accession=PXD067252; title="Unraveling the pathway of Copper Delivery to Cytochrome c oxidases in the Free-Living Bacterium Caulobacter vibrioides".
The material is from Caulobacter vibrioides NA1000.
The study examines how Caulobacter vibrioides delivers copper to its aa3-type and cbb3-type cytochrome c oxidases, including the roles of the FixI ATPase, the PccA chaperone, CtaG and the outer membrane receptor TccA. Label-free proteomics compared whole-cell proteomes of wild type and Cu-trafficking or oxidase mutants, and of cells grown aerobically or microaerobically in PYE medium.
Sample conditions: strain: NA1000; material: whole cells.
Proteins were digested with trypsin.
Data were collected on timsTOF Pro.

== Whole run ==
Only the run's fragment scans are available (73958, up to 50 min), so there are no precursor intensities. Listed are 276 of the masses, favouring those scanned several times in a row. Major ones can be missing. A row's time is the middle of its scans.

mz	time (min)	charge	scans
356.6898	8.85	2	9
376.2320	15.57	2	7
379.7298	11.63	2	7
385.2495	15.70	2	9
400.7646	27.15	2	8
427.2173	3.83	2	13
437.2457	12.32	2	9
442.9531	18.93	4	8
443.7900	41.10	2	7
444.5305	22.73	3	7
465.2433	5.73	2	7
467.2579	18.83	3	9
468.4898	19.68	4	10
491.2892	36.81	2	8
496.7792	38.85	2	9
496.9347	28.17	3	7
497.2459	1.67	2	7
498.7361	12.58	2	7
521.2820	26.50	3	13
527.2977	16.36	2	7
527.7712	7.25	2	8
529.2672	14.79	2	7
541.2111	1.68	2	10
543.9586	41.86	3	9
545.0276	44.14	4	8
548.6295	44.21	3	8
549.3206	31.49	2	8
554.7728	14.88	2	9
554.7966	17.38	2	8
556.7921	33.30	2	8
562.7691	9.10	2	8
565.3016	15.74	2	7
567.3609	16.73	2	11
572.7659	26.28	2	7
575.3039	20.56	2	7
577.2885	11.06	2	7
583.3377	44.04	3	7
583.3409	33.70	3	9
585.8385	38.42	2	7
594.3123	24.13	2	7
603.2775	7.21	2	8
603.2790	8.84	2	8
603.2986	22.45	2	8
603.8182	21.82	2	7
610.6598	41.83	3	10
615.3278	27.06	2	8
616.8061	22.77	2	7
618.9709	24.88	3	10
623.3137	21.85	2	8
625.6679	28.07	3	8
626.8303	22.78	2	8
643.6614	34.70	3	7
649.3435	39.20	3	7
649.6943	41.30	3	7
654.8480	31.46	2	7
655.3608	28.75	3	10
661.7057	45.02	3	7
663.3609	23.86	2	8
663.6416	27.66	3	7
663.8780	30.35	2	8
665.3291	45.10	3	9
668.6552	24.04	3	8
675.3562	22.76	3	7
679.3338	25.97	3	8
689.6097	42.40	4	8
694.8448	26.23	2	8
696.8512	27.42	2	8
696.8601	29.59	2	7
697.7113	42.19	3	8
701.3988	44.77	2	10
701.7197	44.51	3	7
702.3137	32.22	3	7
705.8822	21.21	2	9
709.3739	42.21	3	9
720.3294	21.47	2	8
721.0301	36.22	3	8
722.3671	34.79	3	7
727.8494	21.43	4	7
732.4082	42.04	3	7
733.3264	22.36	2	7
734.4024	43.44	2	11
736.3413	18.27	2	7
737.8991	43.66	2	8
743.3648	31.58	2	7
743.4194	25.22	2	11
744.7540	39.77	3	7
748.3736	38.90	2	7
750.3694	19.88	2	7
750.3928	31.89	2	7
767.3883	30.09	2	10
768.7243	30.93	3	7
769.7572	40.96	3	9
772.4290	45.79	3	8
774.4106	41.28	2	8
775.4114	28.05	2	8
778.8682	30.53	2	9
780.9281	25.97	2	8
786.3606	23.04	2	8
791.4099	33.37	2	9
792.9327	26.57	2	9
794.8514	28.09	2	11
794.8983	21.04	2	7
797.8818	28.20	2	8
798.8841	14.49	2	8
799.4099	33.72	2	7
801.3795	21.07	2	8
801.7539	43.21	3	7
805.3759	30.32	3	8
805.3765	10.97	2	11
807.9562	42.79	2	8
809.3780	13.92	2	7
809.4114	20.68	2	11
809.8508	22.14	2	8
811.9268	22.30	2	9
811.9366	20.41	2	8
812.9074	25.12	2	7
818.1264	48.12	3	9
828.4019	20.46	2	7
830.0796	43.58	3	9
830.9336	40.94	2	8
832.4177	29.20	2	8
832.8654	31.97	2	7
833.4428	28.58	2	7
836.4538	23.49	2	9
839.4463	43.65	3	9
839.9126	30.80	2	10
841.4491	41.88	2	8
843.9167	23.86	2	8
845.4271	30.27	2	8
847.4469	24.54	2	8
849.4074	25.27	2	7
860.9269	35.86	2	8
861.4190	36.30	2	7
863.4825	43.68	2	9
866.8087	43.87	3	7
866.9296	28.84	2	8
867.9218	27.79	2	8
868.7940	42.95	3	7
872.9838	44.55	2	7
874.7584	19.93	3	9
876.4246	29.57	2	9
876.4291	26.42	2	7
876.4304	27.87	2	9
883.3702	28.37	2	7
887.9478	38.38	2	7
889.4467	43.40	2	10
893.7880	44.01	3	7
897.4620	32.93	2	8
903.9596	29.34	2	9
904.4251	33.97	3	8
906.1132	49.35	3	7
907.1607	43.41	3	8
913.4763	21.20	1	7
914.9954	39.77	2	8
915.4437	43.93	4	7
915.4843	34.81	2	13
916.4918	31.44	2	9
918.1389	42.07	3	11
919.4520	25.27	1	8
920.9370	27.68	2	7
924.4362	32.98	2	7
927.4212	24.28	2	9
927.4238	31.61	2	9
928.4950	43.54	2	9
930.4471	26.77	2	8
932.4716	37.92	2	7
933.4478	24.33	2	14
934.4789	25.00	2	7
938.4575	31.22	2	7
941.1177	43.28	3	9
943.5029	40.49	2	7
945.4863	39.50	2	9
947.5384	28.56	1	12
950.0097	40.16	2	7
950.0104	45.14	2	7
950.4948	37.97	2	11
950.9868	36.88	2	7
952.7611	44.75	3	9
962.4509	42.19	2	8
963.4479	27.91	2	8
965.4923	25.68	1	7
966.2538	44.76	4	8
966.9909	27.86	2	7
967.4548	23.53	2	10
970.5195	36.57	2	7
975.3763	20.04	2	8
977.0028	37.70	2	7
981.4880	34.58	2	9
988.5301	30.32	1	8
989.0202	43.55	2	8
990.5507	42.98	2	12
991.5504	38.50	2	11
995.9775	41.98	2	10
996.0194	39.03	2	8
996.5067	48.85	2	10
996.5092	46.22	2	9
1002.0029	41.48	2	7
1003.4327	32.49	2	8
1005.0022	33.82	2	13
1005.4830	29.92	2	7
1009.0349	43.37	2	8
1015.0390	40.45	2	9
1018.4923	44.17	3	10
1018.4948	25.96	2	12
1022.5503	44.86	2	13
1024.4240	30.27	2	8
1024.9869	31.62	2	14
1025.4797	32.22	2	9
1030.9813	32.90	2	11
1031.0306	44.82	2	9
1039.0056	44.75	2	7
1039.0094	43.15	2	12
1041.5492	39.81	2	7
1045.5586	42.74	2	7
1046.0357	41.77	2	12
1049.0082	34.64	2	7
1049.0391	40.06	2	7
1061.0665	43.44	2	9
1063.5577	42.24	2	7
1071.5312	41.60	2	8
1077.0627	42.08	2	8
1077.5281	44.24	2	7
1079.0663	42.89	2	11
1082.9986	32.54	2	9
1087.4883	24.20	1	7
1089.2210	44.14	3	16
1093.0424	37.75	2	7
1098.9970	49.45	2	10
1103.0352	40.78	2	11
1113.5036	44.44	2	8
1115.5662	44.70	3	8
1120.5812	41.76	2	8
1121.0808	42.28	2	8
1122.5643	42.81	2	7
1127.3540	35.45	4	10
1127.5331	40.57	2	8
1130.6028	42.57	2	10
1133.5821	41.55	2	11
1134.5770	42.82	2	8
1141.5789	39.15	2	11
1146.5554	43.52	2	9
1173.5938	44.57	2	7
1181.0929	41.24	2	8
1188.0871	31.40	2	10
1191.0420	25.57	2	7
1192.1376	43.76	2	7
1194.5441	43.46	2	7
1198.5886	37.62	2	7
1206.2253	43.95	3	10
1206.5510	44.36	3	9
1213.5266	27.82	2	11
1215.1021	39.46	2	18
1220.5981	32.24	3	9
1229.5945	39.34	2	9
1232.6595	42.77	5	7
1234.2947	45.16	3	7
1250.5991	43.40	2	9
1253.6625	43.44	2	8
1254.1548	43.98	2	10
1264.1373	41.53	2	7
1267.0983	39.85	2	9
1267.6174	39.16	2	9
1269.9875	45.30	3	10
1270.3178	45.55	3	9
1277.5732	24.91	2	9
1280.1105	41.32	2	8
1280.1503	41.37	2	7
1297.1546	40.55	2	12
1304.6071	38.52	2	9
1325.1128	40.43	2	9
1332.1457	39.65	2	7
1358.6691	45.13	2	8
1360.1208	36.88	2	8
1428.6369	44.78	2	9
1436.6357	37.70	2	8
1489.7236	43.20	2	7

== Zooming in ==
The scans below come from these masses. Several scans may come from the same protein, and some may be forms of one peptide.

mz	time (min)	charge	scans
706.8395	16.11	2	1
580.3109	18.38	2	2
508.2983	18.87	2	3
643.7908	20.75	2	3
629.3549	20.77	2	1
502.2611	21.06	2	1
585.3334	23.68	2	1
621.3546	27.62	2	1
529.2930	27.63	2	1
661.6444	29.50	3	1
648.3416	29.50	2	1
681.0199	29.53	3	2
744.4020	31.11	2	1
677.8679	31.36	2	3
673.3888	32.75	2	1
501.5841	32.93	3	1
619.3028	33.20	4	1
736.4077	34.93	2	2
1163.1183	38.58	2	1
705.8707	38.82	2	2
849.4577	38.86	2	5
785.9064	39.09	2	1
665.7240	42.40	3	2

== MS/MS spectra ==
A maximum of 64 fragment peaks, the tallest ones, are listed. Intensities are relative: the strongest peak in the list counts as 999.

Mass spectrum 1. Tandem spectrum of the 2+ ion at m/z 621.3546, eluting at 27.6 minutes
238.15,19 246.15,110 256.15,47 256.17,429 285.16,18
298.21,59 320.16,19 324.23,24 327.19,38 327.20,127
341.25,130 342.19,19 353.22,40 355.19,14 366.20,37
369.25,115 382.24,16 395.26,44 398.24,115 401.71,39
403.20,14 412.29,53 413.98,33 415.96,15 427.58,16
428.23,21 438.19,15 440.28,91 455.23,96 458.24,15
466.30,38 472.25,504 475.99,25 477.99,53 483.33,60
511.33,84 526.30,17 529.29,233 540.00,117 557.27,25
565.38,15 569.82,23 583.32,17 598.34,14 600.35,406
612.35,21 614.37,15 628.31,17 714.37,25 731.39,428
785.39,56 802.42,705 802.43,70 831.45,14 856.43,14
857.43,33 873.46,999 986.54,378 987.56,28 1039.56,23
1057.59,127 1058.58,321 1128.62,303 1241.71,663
Top hit: LAALAAMKPEAR
Chance of being right: 99%
Lower-ranked matches: none close
From: HemY domain membrane protein (CCNA_00073, A0A0H3C3P8)
Labelled peaks:
246.15,y2 +AR
472.25,y4 +PE
600.35,y5 +K
731.39,y6 +M
366.20,y6^2
802.42,y7 +A
401.71,y7^2
873.46,y8 +A
986.54,y9 +L
1057.59,y10 +A
529.29,y10^2
1128.62,y11 +A
256.17,b3 +LAA
369.25,b4 +L
440.28,b5 +A
511.33,b6 +A
455.23,y4-NH3
583.32,y5-NH3
714.37,y6-NH3
856.43,y8-NH3
428.23,y8-H2O^2
238.15,b3-H2O
341.25,a4
483.33,a6
612.35,parent-H2O^2
1241.71,parent
327.20,internal AALA

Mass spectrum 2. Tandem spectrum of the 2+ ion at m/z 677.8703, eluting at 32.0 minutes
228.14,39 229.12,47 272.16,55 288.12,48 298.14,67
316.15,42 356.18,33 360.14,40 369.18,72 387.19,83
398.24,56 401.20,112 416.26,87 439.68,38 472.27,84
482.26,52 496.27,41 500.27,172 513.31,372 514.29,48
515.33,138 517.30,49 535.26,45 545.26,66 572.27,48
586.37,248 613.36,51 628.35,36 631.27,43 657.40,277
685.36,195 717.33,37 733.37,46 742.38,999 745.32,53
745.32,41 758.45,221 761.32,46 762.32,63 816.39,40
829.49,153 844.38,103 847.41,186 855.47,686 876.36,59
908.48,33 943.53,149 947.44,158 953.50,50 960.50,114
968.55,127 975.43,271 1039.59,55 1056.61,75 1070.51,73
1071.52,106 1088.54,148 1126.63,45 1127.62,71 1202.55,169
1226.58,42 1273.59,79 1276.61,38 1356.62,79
Top hit: VESALIGGDPVAAR
Chance of being right: 99%
Lower-ranked matches: none close
From: HemY domain membrane protein (CCNA_00073, A0A0H3C3P8)
Labelled peaks:
416.26,y4
513.31,y5 +P
628.35,y6 +D
685.36,y7 +G
742.38,y8 +G
855.47,y9 +I
968.55,y10 +L
1039.59,y11 +A
1126.63,y12 +S
229.12,b2 +VE
316.15,b3 +S
387.19,b4 +A
500.27,b5 +L
613.36,b6 +I
298.14,b3-H2O
369.18,b4-H2O
482.26,b5-H2O
472.27,a5
228.14,internal IGG
272.16,internal SAL
288.12,internal ESA
401.20,internal ESAL
Probable second peptide in the scan: MPMAGHHNVLNATAAVAVAR (3+, m/z 677.68): y5 515.33, y6 586.37, y7 657.40, y8 758.45, b7 762.32, y9 829.49, b8 876.36, y10 943.53, b9 975.43, y11 1056.61, b11 1202.55, b12 1273.59

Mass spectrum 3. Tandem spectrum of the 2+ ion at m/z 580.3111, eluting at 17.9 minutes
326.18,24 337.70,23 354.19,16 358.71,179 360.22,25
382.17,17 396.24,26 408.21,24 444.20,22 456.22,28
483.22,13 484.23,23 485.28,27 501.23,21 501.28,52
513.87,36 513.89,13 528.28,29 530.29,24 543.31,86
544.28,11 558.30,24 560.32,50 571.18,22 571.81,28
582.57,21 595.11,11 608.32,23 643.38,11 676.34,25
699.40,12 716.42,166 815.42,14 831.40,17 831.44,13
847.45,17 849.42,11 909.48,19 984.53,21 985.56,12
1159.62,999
Top hit: TGGLDGVAGTRR
Chance of being right: 90%
Lower-ranked matches: none close
From: MarR-family transcriptional regulator (CCNA_03025, A0A0H3CC21)
Labelled peaks:
560.32,y5
716.42,y7 +GV
358.71,y7^2
831.44,y8 +D
501.28,y10^2 +GL
444.20,b5
501.23,b6 +G
543.31,y5-NH3
699.40,y7-NH3
984.53,y10-NH3
483.22,b6-H2O
1159.62,parent

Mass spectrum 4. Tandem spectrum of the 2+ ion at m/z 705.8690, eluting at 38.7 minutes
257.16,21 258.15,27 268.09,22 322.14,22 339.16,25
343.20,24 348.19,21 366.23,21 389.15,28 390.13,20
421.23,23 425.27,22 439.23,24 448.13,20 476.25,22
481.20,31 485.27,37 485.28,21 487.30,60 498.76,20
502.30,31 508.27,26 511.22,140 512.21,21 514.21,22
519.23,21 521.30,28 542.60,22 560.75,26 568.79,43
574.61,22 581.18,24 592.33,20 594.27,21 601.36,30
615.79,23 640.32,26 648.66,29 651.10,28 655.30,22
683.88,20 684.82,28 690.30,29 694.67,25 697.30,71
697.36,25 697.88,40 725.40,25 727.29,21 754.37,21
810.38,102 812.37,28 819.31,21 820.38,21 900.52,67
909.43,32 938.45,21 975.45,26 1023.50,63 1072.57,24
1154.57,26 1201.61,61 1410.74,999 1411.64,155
Top hit: QVE[Dehydrated]GDWLVNLQK
Chance of being right: 45%
Lower-ranked matches: none close
From: NAD(P)H:FMN oxidoreductase family protein (CCNA_01516, A0A0H3C7J6), if the peptide is right
Labelled peaks:
502.30,y4
601.36,y5 +V
900.52,y7 +WL
1072.57,y9 +GD
339.16,b3 +QVE[Dehydrated]
511.22,b5 +GD
697.30,b6 +W
810.38,b7 +L
909.43,b8 +V
1023.50,b9 +N
258.15,y2-NH3
485.27,y4-NH3
322.14,b3-NH3
697.36,parent-NH3^2
1410.74,parent

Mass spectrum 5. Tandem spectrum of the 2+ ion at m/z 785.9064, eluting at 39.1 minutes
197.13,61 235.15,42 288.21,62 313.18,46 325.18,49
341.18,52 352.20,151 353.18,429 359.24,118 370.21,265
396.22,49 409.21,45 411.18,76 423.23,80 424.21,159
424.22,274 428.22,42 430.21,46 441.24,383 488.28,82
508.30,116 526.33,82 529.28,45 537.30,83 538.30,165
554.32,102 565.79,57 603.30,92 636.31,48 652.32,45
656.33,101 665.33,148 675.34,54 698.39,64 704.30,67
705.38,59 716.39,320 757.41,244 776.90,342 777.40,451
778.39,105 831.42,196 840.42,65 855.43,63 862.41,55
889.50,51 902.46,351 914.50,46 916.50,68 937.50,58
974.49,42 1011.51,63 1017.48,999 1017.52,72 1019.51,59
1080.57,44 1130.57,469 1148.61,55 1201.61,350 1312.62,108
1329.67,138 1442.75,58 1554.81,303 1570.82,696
Top hit: QLQAIDADLDEALR
Chance of being right: 99%
Lower-ranked matches: none close
From: GntR-family transcriptional regulator (CCNA_03244, A0A0H3CBW0)
Labelled peaks:
288.21,y2 +LR
359.24,y3 +A
488.28,y4 +E
603.30,y5 +D
716.39,y6 +L
831.42,y7 +D
902.46,y8 +A
1017.48,y9 +D
1130.57,y10 +I
565.79,y10^2
1201.61,y11 +A
1329.67,y12 +Q
665.33,y12^2
1442.75,y13 +L
370.21,b3 +QLQ
441.24,b4 +A
554.32,b5 +I
855.43,b8 +DAD
698.39,y6-H2O
1312.62,y12-NH3
656.33,y12-H2O^2
352.20,b3-H2O
353.18,b3-NH3
423.23,b4-H2O
424.22,b4-NH3
537.30,b5-NH3
652.32,b6-NH3
526.33,a5
776.90,parent-H2O^2
777.40,parent-NH3^2
1570.82,parent
428.22,internal QAID

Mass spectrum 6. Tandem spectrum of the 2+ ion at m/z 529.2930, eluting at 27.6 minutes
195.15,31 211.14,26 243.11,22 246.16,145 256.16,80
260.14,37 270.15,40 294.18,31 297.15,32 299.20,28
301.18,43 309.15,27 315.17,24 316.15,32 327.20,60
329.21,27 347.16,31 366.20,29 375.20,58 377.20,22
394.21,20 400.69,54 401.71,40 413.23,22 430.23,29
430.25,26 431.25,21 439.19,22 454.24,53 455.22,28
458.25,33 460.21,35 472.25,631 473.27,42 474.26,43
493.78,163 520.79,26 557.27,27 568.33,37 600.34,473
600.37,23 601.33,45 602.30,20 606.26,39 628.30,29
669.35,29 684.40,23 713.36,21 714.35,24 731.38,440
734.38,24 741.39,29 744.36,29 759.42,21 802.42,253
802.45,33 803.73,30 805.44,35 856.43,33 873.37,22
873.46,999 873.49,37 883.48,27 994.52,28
Relative to scan 1, the neutral mass is about 184.12 Da lighter. Recurring here: scan 1's y2, y4, y5, y6, y6^2, y7, y7^2 and y8. Moved by the same mass: that scan's b5 to 256.16 (b3 here), b6 to 327.20 (b4 here).
Top hit: ALAAMKPEAR
Chance of being right: 99%
Lower-ranked matches: none close
From: HemY domain membrane protein (CCNA_00073, A0A0H3C3P8)
Labelled peaks:
246.16,y2 +AR
375.20,y3 +E
472.25,y4 +P
600.34,y5 +K
731.38,y6 +M
366.20,y6^2
802.42,y7 +A
401.71,y7^2
873.46,y8 +A
493.78,y9^2 +L
256.16,b3 +ALA
327.20,b4 +A
458.25,b5 +M
883.48,b9
454.24,y4-H2O
455.22,y4-NH3
713.36,y6-H2O
714.35,y6-NH3
856.43,y8-NH3
568.33,b6-H2O
430.25,a5
520.79,parent-NH3^2
260.14,internal MK

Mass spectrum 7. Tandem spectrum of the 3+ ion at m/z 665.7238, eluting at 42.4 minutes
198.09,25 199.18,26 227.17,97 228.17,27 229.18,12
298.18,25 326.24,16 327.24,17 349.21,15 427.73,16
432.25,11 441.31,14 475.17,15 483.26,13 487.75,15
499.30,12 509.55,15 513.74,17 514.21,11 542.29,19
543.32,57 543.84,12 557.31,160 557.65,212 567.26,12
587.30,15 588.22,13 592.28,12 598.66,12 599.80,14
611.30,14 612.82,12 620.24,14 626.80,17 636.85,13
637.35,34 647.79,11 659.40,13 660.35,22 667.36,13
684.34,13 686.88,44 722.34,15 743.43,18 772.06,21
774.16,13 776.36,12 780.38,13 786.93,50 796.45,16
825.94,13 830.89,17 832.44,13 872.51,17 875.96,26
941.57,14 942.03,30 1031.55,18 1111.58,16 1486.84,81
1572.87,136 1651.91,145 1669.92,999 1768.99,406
Top hit: LLVPSLTADRLEQLSLAR
Chance of being right: 90%
Lower-ranked matches: none close
From: GntR-family transcriptional regulator (CCNA_03244, A0A0H3CBW0)
Labelled peaks:
543.32,y9^2
686.88,y12^2 +TAD
743.43,y13^2 +L
1572.87,y14 +S
786.93,y14^2
1669.92,y15 +P
557.31,y15^3
1768.99,y16 +V
227.17,b2 +LL
326.24,b3 +V
1651.91,y15-H2O
199.18,a2
298.18,internal PSL
557.65,y15^3 iso1

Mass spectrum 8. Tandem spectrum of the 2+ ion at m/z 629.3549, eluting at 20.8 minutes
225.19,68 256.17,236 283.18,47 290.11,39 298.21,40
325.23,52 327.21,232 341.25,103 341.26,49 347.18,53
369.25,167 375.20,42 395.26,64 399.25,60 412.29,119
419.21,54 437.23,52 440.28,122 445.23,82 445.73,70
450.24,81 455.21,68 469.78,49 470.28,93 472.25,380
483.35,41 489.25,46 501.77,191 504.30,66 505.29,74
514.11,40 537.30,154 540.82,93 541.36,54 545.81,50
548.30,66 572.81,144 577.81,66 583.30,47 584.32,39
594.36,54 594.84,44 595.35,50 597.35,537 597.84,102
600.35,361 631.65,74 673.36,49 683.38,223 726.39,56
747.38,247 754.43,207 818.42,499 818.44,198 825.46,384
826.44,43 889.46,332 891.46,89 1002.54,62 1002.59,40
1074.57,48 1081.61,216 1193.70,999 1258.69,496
Relative to scan 1, the neutral mass is about 16.00 Da heavier. Recurring here: that scan's b3, b4, b5, y4 and y5. Shifted by that mass, divided by the ion's charge: that scan's y6 to 747.38, y7 to 818.42, y8 to 889.46, y9 to 1002.54, y10^2 to 537.30.
Top hit: LAALAAM[Oxidation]KPEAR
Chance of being right: 99%
Lower-ranked matches: none close
From: HemY domain membrane protein (CCNA_00073, A0A0H3C3P8)
Labelled peaks:
375.20,y3 +EAR
472.25,y4 +P
600.35,y5 +K
747.38,y6 +M[Oxidation]
818.42,y7 +A
889.46,y8 +A
445.23,y8^2
1002.54,y9 +L
501.77,y9^2
537.30,y10^2 +A
572.81,y11^2 +A
256.17,b3 +LAA
369.25,b4 +L
440.28,b5 +A
683.38,y6-CH4SO
505.29,y10-CH4SO^2
594.36,b7-CH4SO
341.26,a4
412.29,a5
597.35,parent-CH4SO^2
327.21,internal AALA
347.18,internal AM[Oxidation]K

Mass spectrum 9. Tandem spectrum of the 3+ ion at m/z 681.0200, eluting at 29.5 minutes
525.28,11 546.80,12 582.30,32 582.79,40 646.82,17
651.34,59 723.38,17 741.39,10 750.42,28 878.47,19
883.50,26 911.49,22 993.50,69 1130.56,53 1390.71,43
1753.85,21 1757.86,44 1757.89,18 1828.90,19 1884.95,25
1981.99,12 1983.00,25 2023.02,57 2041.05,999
Top hit: RPLADSTAVHDQVYEAIR
Chance of being right: 90%
Lower-ranked matches: none close
From: GntR-family transcriptional regulator (CCNA_03244, A0A0H3CBW0)
Labelled peaks:
651.34,y5
750.42,y6 +V
878.47,y7 +Q
993.50,y8 +D
1130.56,y9 +H
1884.95,y17
741.39,b7
911.49,b9 +AV
582.30,b11^2 +HD
1390.71,b13 +QV
1753.85,b16 +YEA
723.38,b7-H2O
883.50,a9
2041.05,parent

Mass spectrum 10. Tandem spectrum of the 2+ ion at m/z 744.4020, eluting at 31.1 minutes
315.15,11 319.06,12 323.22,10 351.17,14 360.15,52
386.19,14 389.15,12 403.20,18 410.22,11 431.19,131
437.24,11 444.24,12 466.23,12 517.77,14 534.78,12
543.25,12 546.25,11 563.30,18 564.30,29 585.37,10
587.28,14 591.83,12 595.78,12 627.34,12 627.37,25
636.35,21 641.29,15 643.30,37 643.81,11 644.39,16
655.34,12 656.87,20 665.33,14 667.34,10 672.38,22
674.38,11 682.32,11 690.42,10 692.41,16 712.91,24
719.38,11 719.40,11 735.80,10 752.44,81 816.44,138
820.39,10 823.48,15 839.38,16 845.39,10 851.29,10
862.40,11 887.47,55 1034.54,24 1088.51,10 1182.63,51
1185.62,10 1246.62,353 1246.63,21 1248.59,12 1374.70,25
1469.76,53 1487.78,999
Top hit: LKPDFAPGVVM[Oxidation]AAR
Chance of being right: 99%
Lower-ranked matches: none close
From: HemY domain membrane protein (CCNA_00073, A0A0H3C3P8)
Labelled peaks:
563.30,y5
719.38,y7 +GV
816.44,y8 +P
887.47,y9 +A
444.24,y9^2
1034.54,y10 +F
517.77,y10^2
1246.62,y12 +PD
1374.70,y13 +K
672.38,b6
752.44,y8-CH4SO
1182.63,y12-CH4SO
437.24,b4-NH3
655.34,b6-NH3
360.15,internal PDF
403.20,internal GVVM[Oxidation]
431.19,internal PDFA

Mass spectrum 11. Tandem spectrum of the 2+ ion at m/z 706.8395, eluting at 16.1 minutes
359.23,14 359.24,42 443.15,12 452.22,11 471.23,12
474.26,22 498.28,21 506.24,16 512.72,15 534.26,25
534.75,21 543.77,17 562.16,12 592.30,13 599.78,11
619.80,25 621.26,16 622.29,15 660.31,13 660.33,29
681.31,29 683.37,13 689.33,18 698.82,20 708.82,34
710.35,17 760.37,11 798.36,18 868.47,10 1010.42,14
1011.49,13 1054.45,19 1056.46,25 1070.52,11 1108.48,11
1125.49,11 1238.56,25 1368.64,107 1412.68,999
Top hit: TPEPERDNDAIR
Chance of being right: 90%
Lower-ranked matches: none close
From: Glutathione S-transferase (CCNA_02730, A0A0H3CBD5)
Labelled peaks:
359.24,y3 +AIR
710.35,b6
1054.45,b9 +DND
1125.49,b10 +A
1238.56,b11 +I
534.26,y9-H2O^2
534.75,y9-NH3^2
1108.48,b10-NH3
1412.68,parent

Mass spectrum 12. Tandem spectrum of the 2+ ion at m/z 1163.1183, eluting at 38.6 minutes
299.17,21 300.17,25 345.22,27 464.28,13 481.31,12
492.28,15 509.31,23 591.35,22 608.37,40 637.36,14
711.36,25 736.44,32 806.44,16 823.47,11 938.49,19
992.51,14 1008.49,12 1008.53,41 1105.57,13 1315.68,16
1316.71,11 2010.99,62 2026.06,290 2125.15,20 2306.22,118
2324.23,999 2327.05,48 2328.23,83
Top hit: QAVPLVQSDAPLVGTGM[Oxidation]EAVVAR selected as M+1
Chance of being right: 90%
Lower-ranked matches: none close
From: DNA-directed RNA polymerase subunit beta (rpoB, B8GZW7)
Labelled peaks:
345.22,y3 +VAR
1105.57,y11
2026.06,y20
2125.15,y21 +V
299.17,b3 +QAV
509.31,b5 +PL
608.37,b6 +V
736.44,b7 +Q
823.47,b8 +S
938.49,b9 +D
492.28,b5-NH3
591.35,b6-NH3
806.44,b8-NH3
992.51,b10-NH3
481.31,a5
2324.23,parent

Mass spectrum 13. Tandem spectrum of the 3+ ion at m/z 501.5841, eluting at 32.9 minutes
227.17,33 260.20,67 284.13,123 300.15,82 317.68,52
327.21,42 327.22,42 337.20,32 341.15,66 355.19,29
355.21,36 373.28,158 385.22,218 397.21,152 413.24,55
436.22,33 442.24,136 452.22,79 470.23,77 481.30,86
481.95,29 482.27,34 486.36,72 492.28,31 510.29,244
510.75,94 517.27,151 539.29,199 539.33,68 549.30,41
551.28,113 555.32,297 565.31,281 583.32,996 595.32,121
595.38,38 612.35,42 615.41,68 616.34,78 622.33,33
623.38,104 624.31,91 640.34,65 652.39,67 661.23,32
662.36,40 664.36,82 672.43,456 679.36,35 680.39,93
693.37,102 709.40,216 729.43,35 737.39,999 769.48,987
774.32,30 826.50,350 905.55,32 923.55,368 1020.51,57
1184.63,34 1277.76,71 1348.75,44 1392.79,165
Top hit: INHM[Oxidation]FDLVNEVR
Chance of being right: 90%
Lower-ranked matches: none close
From: NAD(P)H:FMN oxidoreductase family protein (CCNA_01516, A0A0H3C7J6)
Labelled peaks:
517.27,y4
616.34,y5 +V
729.43,y6 +L
774.32,b6
385.22,y3-H2O
337.20,a3

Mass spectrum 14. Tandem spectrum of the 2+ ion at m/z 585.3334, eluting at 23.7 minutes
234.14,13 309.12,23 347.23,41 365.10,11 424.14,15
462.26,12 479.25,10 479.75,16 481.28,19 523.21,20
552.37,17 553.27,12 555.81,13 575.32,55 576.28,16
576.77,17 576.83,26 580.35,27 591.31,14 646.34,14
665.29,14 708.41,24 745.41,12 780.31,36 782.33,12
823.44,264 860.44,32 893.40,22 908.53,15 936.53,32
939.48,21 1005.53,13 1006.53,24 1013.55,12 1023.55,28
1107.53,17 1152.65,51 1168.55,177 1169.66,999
Top hit: RPGIGVQDLSK
Chance of being right: 99%
Lower-ranked matches: none close
From: MarR-family transcriptional regulator (CCNA_03025, A0A0H3CC21)
Labelled peaks:
234.14,y2 +SK
347.23,y3 +L
462.26,y4 +D
1013.55,y10
481.28,b5
580.35,b6 +V
708.41,b7 +Q
823.44,b8 +D
936.53,b9 +L
1023.55,b10 +S
1005.53,b10-H2O
1006.53,b10-NH3
908.53,a9
576.83,parent-NH3^2
1169.66,parent

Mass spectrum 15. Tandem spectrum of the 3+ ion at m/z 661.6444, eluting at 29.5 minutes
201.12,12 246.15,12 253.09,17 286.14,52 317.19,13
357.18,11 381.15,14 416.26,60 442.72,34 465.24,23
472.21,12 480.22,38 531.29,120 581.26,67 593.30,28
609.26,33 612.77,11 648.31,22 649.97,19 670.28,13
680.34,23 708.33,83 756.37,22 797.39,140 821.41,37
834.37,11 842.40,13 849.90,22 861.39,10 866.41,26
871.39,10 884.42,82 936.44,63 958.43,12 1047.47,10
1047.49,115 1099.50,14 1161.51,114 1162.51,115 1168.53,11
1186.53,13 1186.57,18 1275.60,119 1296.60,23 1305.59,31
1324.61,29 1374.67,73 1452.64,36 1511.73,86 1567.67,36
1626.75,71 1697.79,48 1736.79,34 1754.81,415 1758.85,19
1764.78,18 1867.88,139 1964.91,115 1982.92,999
Top hit: DLGADHVIDYSHEDVAAR
Chance of being right: 99%
Lower-ranked matches: none close
From: Quinone oxidoreductase (qor, A0A0H3CEK4)
Labelled peaks:
246.15,y2 +AR
317.19,y3 +A
416.26,y4 +V
531.29,y5 +D
797.39,y7 +HE
884.42,y8 +S
442.72,y8^2
1047.49,y9 +Y
1162.51,y10 +D
1275.60,y11 +I
1374.67,y12 +V
1511.73,y13 +H
756.37,y13^2
1626.75,y14 +D
1697.79,y15 +A
1754.81,y16 +G
1867.88,y17 +L
286.14,b3 +DLG
357.18,b4 +A
472.21,b5 +D
609.26,b6 +H
708.33,b7 +V
821.41,b8 +I
936.44,b9 +D
1099.50,b10 +Y
1186.53,b11 +S
1452.64,b13 +HE
1567.67,b14 +D
866.41,y8-H2O
1736.79,y16-H2O
1168.53,b11-H2O
1305.59,b12-H2O
201.12,a2
680.34,a7
1982.92,parent
253.09,internal DH
381.15,internal GADH
465.24,internal DHVI

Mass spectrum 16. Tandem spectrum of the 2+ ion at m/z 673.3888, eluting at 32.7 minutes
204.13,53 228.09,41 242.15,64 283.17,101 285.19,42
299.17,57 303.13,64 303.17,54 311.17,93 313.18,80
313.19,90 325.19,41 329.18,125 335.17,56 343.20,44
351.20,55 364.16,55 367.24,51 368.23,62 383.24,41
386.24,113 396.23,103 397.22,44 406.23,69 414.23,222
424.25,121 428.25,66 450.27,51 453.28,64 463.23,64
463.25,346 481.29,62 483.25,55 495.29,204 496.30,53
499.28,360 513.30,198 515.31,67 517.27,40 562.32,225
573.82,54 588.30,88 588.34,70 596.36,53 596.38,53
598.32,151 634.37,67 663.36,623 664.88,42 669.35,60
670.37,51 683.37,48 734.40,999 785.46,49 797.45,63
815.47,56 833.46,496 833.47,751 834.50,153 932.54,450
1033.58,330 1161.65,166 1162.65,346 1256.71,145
Top hit: ALGATVVATVGSTAK
Chance of being right: 99%
Lower-ranked matches: none close
From: Quinone oxidoreductase (qor, A0A0H3CEK4)
Labelled peaks:
406.23,y4
463.25,y5 +G
562.32,y6 +V
663.36,y7 +T
734.40,y8 +A
833.47,y9 +V
932.54,y10 +V
1033.58,y11 +T
1161.65,y13 +GA
242.15,b3 +ALG
313.19,b4 +A
414.23,b5 +T
513.30,b6 +V
1256.71,y14-H2O
396.23,b5-H2O
495.29,b6-H2O
664.88,parent-NH3^2
329.18,internal GATV

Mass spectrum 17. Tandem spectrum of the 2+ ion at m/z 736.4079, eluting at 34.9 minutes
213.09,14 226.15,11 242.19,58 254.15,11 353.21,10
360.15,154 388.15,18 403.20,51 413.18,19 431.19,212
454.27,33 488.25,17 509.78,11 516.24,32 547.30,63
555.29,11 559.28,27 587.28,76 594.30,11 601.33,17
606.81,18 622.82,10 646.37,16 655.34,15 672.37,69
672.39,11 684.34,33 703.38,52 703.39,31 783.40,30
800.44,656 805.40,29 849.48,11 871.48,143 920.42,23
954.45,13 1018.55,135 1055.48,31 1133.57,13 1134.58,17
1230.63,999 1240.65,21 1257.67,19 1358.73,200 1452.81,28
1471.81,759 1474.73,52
Compared with scan 10, this peptide measures about 15.99 Da lighter. Recurring here: that scan's b6. Shifted by that mass: scan 10's y5 to 547.30, y7 to 703.39, y8 to 800.44, y9 to 871.48, y10 to 1018.55.
Top hit: LKPDFAPGVVMAAR
Chance of being right: 99%
Lower-ranked matches: none close
From: HemY domain membrane protein (CCNA_00073, A0A0H3C3P8)
Labelled peaks:
547.30,y5
646.37,y6 +V
703.39,y7 +G
800.44,y8 +P
871.48,y9 +A
1018.55,y10 +F
509.78,y10^2
1133.57,y11 +D
1230.63,y12 +P
1358.73,y13 +K
242.19,b2 +LK
454.27,b4 +PD
601.33,b5 +F
672.37,b6 +A
606.81,y12-H2O^2
655.34,b6-NH3
1471.81,parent
213.09,internal PD
254.15,internal PGV
360.15,internal PDF
431.19,internal PDFA
488.25,internal KPDF
555.29,internal PGVVMA
1134.58,y11 iso1

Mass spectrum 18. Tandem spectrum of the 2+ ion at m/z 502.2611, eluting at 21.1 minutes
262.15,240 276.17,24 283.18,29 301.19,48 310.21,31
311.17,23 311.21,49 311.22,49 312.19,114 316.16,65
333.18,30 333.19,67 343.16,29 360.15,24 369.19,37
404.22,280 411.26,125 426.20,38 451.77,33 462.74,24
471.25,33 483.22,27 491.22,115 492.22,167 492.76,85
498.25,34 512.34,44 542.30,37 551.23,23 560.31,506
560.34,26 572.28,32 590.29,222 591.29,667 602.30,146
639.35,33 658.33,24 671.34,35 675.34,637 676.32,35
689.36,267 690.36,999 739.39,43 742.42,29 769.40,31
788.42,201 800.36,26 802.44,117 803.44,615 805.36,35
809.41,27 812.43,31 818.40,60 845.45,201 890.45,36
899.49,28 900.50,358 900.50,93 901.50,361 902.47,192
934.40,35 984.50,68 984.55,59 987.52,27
Relative to scan 3, the neutral mass is about 156.10 Da lighter. Shifted by that mass: that scan's y5 to 404.22 (y4 here), y7 to 560.31 (y6 here), y8 to 675.34 (y7 here).
Top hit: TGGLDGVAGTR
Chance of being right: 99%
Lower-ranked matches: none close
From: MarR-family transcriptional regulator (CCNA_03025, A0A0H3CC21)
Labelled peaks:
276.17,y2 +TR
333.19,y3 +G
404.22,y4 +A
560.31,y6 +GV
675.34,y7 +D
788.42,y8 +L
845.45,y9 +G
902.47,y10 +G
671.34,b8
316.16,y3-NH3
542.30,y6-H2O
311.17,b4-H2O
426.20,b5-H2O
483.22,b6-H2O
343.16,internal GGLD
Probable second peptide in the scan: TPIVVNDSR (2+, m/z 500.77): b3 312.19, b4 411.26, y4 491.22, y5 590.29, y6 689.36, y7 802.44, y8 899.49

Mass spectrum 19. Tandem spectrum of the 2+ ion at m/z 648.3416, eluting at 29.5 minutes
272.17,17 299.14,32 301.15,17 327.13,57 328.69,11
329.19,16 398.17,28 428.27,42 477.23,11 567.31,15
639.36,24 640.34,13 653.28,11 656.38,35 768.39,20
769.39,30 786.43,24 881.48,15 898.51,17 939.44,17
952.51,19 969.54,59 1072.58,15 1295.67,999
Top hit: YYALEIDRPR
Chance of being right: 99%
Lower-ranked matches: none close
From: Glutathione S-transferase (CCNA_02730, A0A0H3CBD5)
Labelled peaks:
272.17,y2 +PR
428.27,y3 +R
656.38,y5 +ID
328.69,y5^2
898.51,y7 +LE
969.54,y8 +A
327.13,b2 +YY
398.17,b3 +A
639.36,y5-NH3
768.39,y6-NH3
881.48,y7-NH3
952.51,y8-NH3
299.14,a2
1295.67,parent
477.23,internal YALE

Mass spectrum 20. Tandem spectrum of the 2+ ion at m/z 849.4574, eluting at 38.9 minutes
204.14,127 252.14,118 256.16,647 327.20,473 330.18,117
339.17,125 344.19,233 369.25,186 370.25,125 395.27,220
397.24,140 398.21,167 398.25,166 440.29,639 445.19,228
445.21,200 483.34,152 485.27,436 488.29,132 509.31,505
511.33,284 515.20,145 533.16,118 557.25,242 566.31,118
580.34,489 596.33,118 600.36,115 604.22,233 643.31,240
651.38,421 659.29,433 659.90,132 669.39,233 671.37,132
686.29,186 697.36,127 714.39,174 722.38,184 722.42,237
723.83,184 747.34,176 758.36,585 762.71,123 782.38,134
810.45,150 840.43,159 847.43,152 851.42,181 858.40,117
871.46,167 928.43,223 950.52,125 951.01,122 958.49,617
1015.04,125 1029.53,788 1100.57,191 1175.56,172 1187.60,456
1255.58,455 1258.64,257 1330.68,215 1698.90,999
Top hit: AALLAASAASLVNADDPK
Chance of being right: 99%
Lower-ranked matches: none close
From: HemY domain membrane protein (CCNA_00073, A0A0H3C3P8)
Labelled peaks:
659.29,y6
758.36,y7 +V
871.46,y8 +L
958.49,y9 +S
1029.53,y10 +A
1100.57,y11 +A
1187.60,y12 +S
1258.64,y13 +A
256.16,b3 +AAL
369.25,b4 +L
440.29,b5 +A
511.33,b6 +A
669.39,b8 +SA
580.34,b7-H2O
651.38,b8-H2O
722.42,b9-H2O
327.20,internal LVN

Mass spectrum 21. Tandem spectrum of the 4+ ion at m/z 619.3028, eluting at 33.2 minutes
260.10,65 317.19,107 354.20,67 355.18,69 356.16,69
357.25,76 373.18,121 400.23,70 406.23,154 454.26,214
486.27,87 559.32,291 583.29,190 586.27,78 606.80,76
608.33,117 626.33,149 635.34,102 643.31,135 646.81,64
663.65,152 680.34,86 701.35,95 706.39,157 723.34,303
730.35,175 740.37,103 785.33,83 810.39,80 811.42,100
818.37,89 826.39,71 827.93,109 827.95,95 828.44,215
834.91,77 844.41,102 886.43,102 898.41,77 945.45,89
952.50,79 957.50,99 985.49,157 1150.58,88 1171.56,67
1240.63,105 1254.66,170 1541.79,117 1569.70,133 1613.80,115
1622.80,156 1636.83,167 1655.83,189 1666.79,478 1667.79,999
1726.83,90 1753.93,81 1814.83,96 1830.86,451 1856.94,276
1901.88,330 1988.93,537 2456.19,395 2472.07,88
Top hit: QMLLSAYPQRDPETNFEHAAR
Chance of being right: 99%
Lower-ranked matches: none close
From: NAD(P)H:FMN oxidoreductase family protein (CCNA_01516, A0A0H3C7J6)
Labelled peaks:
454.26,y4
583.29,y5 +E
844.41,y7 +NF
945.45,y8 +T
1171.56,y10 +PE
586.27,y10^2
1667.79,y14
1830.86,y15 +Y
1901.88,y16 +A
1988.93,y17 +S
663.65,y17^3
701.35,y18^3 +L
260.10,b2 +QM
373.18,b3 +L
486.27,b4 +L
826.39,y7-H2O
355.18,b3-H2O
356.16,b3-NH3
626.33,b6-H2O
643.31,b11-H2O^2
1726.83,b15-H2O
723.34,internal PQRDPE
Probable second peptide in the scan: TVISANHQANLFAVANGK (3+, m/z 619.00): y6 559.32, y7 706.39, y15 1541.79, y17 1753.93

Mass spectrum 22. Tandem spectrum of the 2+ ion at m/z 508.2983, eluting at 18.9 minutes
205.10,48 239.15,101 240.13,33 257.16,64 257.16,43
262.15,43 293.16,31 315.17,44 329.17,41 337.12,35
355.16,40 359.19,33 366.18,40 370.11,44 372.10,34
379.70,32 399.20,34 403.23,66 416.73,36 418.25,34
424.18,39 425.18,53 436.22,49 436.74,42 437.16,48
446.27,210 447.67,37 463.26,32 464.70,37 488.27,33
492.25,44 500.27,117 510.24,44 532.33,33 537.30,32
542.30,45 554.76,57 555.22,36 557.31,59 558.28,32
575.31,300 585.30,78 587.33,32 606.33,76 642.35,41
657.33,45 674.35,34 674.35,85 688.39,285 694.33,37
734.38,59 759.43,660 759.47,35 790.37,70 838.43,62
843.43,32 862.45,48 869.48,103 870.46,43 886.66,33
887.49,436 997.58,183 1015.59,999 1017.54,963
Top hit: KQAIEALSR
Chance of being right: 99%
Lower-ranked matches: none close
From: HemY domain membrane protein (CCNA_00073, A0A0H3C3P8)
Labelled peaks:
262.15,y2 +SR
446.27,y4 +AL
575.31,y5 +E
688.39,y6 +I
759.43,y7 +A
887.49,y8 +Q
257.16,b2 +KQ
557.31,y5-H2O
558.28,y5-NH3
869.48,y8-H2O
870.46,y8-NH3
239.15,b2-H2O
240.13,b2-NH3
1015.59,parent

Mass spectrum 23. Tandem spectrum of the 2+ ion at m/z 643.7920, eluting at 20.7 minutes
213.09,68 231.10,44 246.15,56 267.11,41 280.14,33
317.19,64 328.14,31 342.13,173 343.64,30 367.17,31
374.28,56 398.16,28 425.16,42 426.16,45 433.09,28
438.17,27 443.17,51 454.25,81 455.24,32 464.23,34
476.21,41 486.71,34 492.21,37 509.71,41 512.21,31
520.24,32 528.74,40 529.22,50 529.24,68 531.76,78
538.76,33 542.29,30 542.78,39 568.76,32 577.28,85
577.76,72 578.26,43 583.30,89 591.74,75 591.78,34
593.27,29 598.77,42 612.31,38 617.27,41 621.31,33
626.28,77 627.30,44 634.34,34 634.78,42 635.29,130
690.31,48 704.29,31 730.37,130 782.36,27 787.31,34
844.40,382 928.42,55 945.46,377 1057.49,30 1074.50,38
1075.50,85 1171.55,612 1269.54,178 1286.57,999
Against scan 21, the neutral mass is about 1187.61 Da lighter. The peaks in common include that scan's y4, y5, y7, y8 and y10.
Top hit: DPETNFEHAAR
Chance of being right: 99%
Lower-ranked matches: none close
From: NAD(P)H:FMN oxidoreductase family protein (CCNA_01516, A0A0H3C7J6)
Labelled peaks:
246.15,y2 +AR
317.19,y3 +A
454.25,y4 +H
583.30,y5 +E
730.37,y6 +F
844.40,y7 +N
945.46,y8 +T
1074.50,y9 +E
1171.55,y10 +P
213.09,b2 +DP
342.13,b3 +E
443.17,b4 +T
704.29,b6 +NF
928.42,y8-NH3
464.23,y8-H2O^2
1057.49,y9-NH3
528.74,y9-H2O^2
529.24,y9-NH3^2
577.28,y10-H2O^2
577.76,y10-NH3^2
425.16,b4-H2O
512.21,b9-H2O^2
634.78,parent-H2O^2
1286.57,parent
231.10,internal ET
280.14,internal HAA
492.21,internal ETNF

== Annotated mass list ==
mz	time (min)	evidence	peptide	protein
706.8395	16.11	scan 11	TPEPERDNDAIR	Glutathione S-transferase (A0A0H3CBD5)
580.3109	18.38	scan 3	TGGLDGVAGTRR	MarR-family transcriptional regulator (A0A0H3CC21)
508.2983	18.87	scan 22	KQAIEALSR	HemY domain membrane protein (A0A0H3C3P8)
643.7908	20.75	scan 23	DPETNFEHAAR	NAD(P)H:FMN oxidoreductase family protein (A0A0H3C7J6)
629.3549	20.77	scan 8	LAALAAM[Oxidation]KPEAR	HemY domain membrane protein (A0A0H3C3P8)
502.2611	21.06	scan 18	TGGLDGVAGTR	MarR-family transcriptional regulator (A0A0H3CC21)
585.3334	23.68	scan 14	RPGIGVQDLSK	MarR-family transcriptional regulator (A0A0H3CC21)
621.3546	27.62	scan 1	LAALAAMKPEAR	HemY domain membrane protein (A0A0H3C3P8)
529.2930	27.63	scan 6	ALAAMKPEAR	HemY domain membrane protein (A0A0H3C3P8)
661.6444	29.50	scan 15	DLGADHVIDYSHEDVAAR	qor
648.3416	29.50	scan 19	YYALEIDRPR	Glutathione S-transferase (A0A0H3CBD5)
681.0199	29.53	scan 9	RPLADSTAVHDQVYEAIR	GntR-family transcriptional regulator (A0A0H3CBW0)
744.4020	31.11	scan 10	LKPDFAPGVVM[Oxidation]AAR	HemY domain membrane protein (A0A0H3C3P8)
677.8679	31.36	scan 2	VESALIGGDPVAAR	HemY domain membrane protein (A0A0H3C3P8)
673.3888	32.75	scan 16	ALGATVVATVGSTAK	qor
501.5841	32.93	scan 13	INHM[Oxidation]FDLVNEVR	NAD(P)H:FMN oxidoreductase family protein (A0A0H3C7J6)
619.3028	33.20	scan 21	QMLLSAYPQRDPETNFEHAAR	NAD(P)H:FMN oxidoreductase family protein (A0A0H3C7J6)
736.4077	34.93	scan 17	LKPDFAPGVVMAAR	HemY domain membrane protein (A0A0H3C3P8)
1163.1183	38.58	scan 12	QAVPLVQSDAPLVGTGM[Oxidation]EAVVAR selected as M+1	rpoB
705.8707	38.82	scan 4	QVE[Dehydrated]GDWLVNLQK (only a guess)	NAD(P)H:FMN oxidoreductase family protein (A0A0H3C7J6), if the peptide is right
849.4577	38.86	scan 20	AALLAASAASLVNADDPK	HemY domain membrane protein (A0A0H3C3P8)
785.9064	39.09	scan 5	QLQAIDADLDEALR	GntR-family transcriptional regulator (A0A0H3CBW0)
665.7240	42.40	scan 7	LLVPSLTADRLEQLSLAR	GntR-family transcriptional regulator (A0A0H3CBW0)

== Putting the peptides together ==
- Scans 1, 2, 6, 8, 10, 17, 20 and 22: 6 peptides of HemY domain membrane protein (CCNA_00073, A0A0H3C3P8). These scans cover residues 82-90, 229-246, 261-274, 321-332 and 339-352 of its 511 residues.
- Scans 3, 14 and 18: 3 peptides of MarR-family transcriptional regulator (CCNA_03025, A0A0H3CC21). These scans cover residues 64-74 and 137-148 of its 168 residues.
- Scans 5, 7 and 9: 3 peptides of GntR-family transcriptional regulator (CCNA_03244, A0A0H3CBW0). These scans cover residues 5-22, 74-91 and 113-126 of its 223 residues.
- Scans 11 and 19: 2 peptides of Glutathione S-transferase (CCNA_02730, A0A0H3CBD5). These scans cover residues 119-130 and 172-181 of its 215 residues.
- Scans 13, 21 and 23: 3 peptides of NAD(P)H:FMN oxidoreductase family protein (CCNA_01516, A0A0H3C7J6). These scans cover residues 89-100 and 112-132 of its 210 residues. Scan 4 may belong here too.
- Scans 15 and 16: 2 peptides of Quinone oxidoreductase (qor, A0A0H3CEK4). These scans cover residues 160-174 and 180-197 of its 321 residues.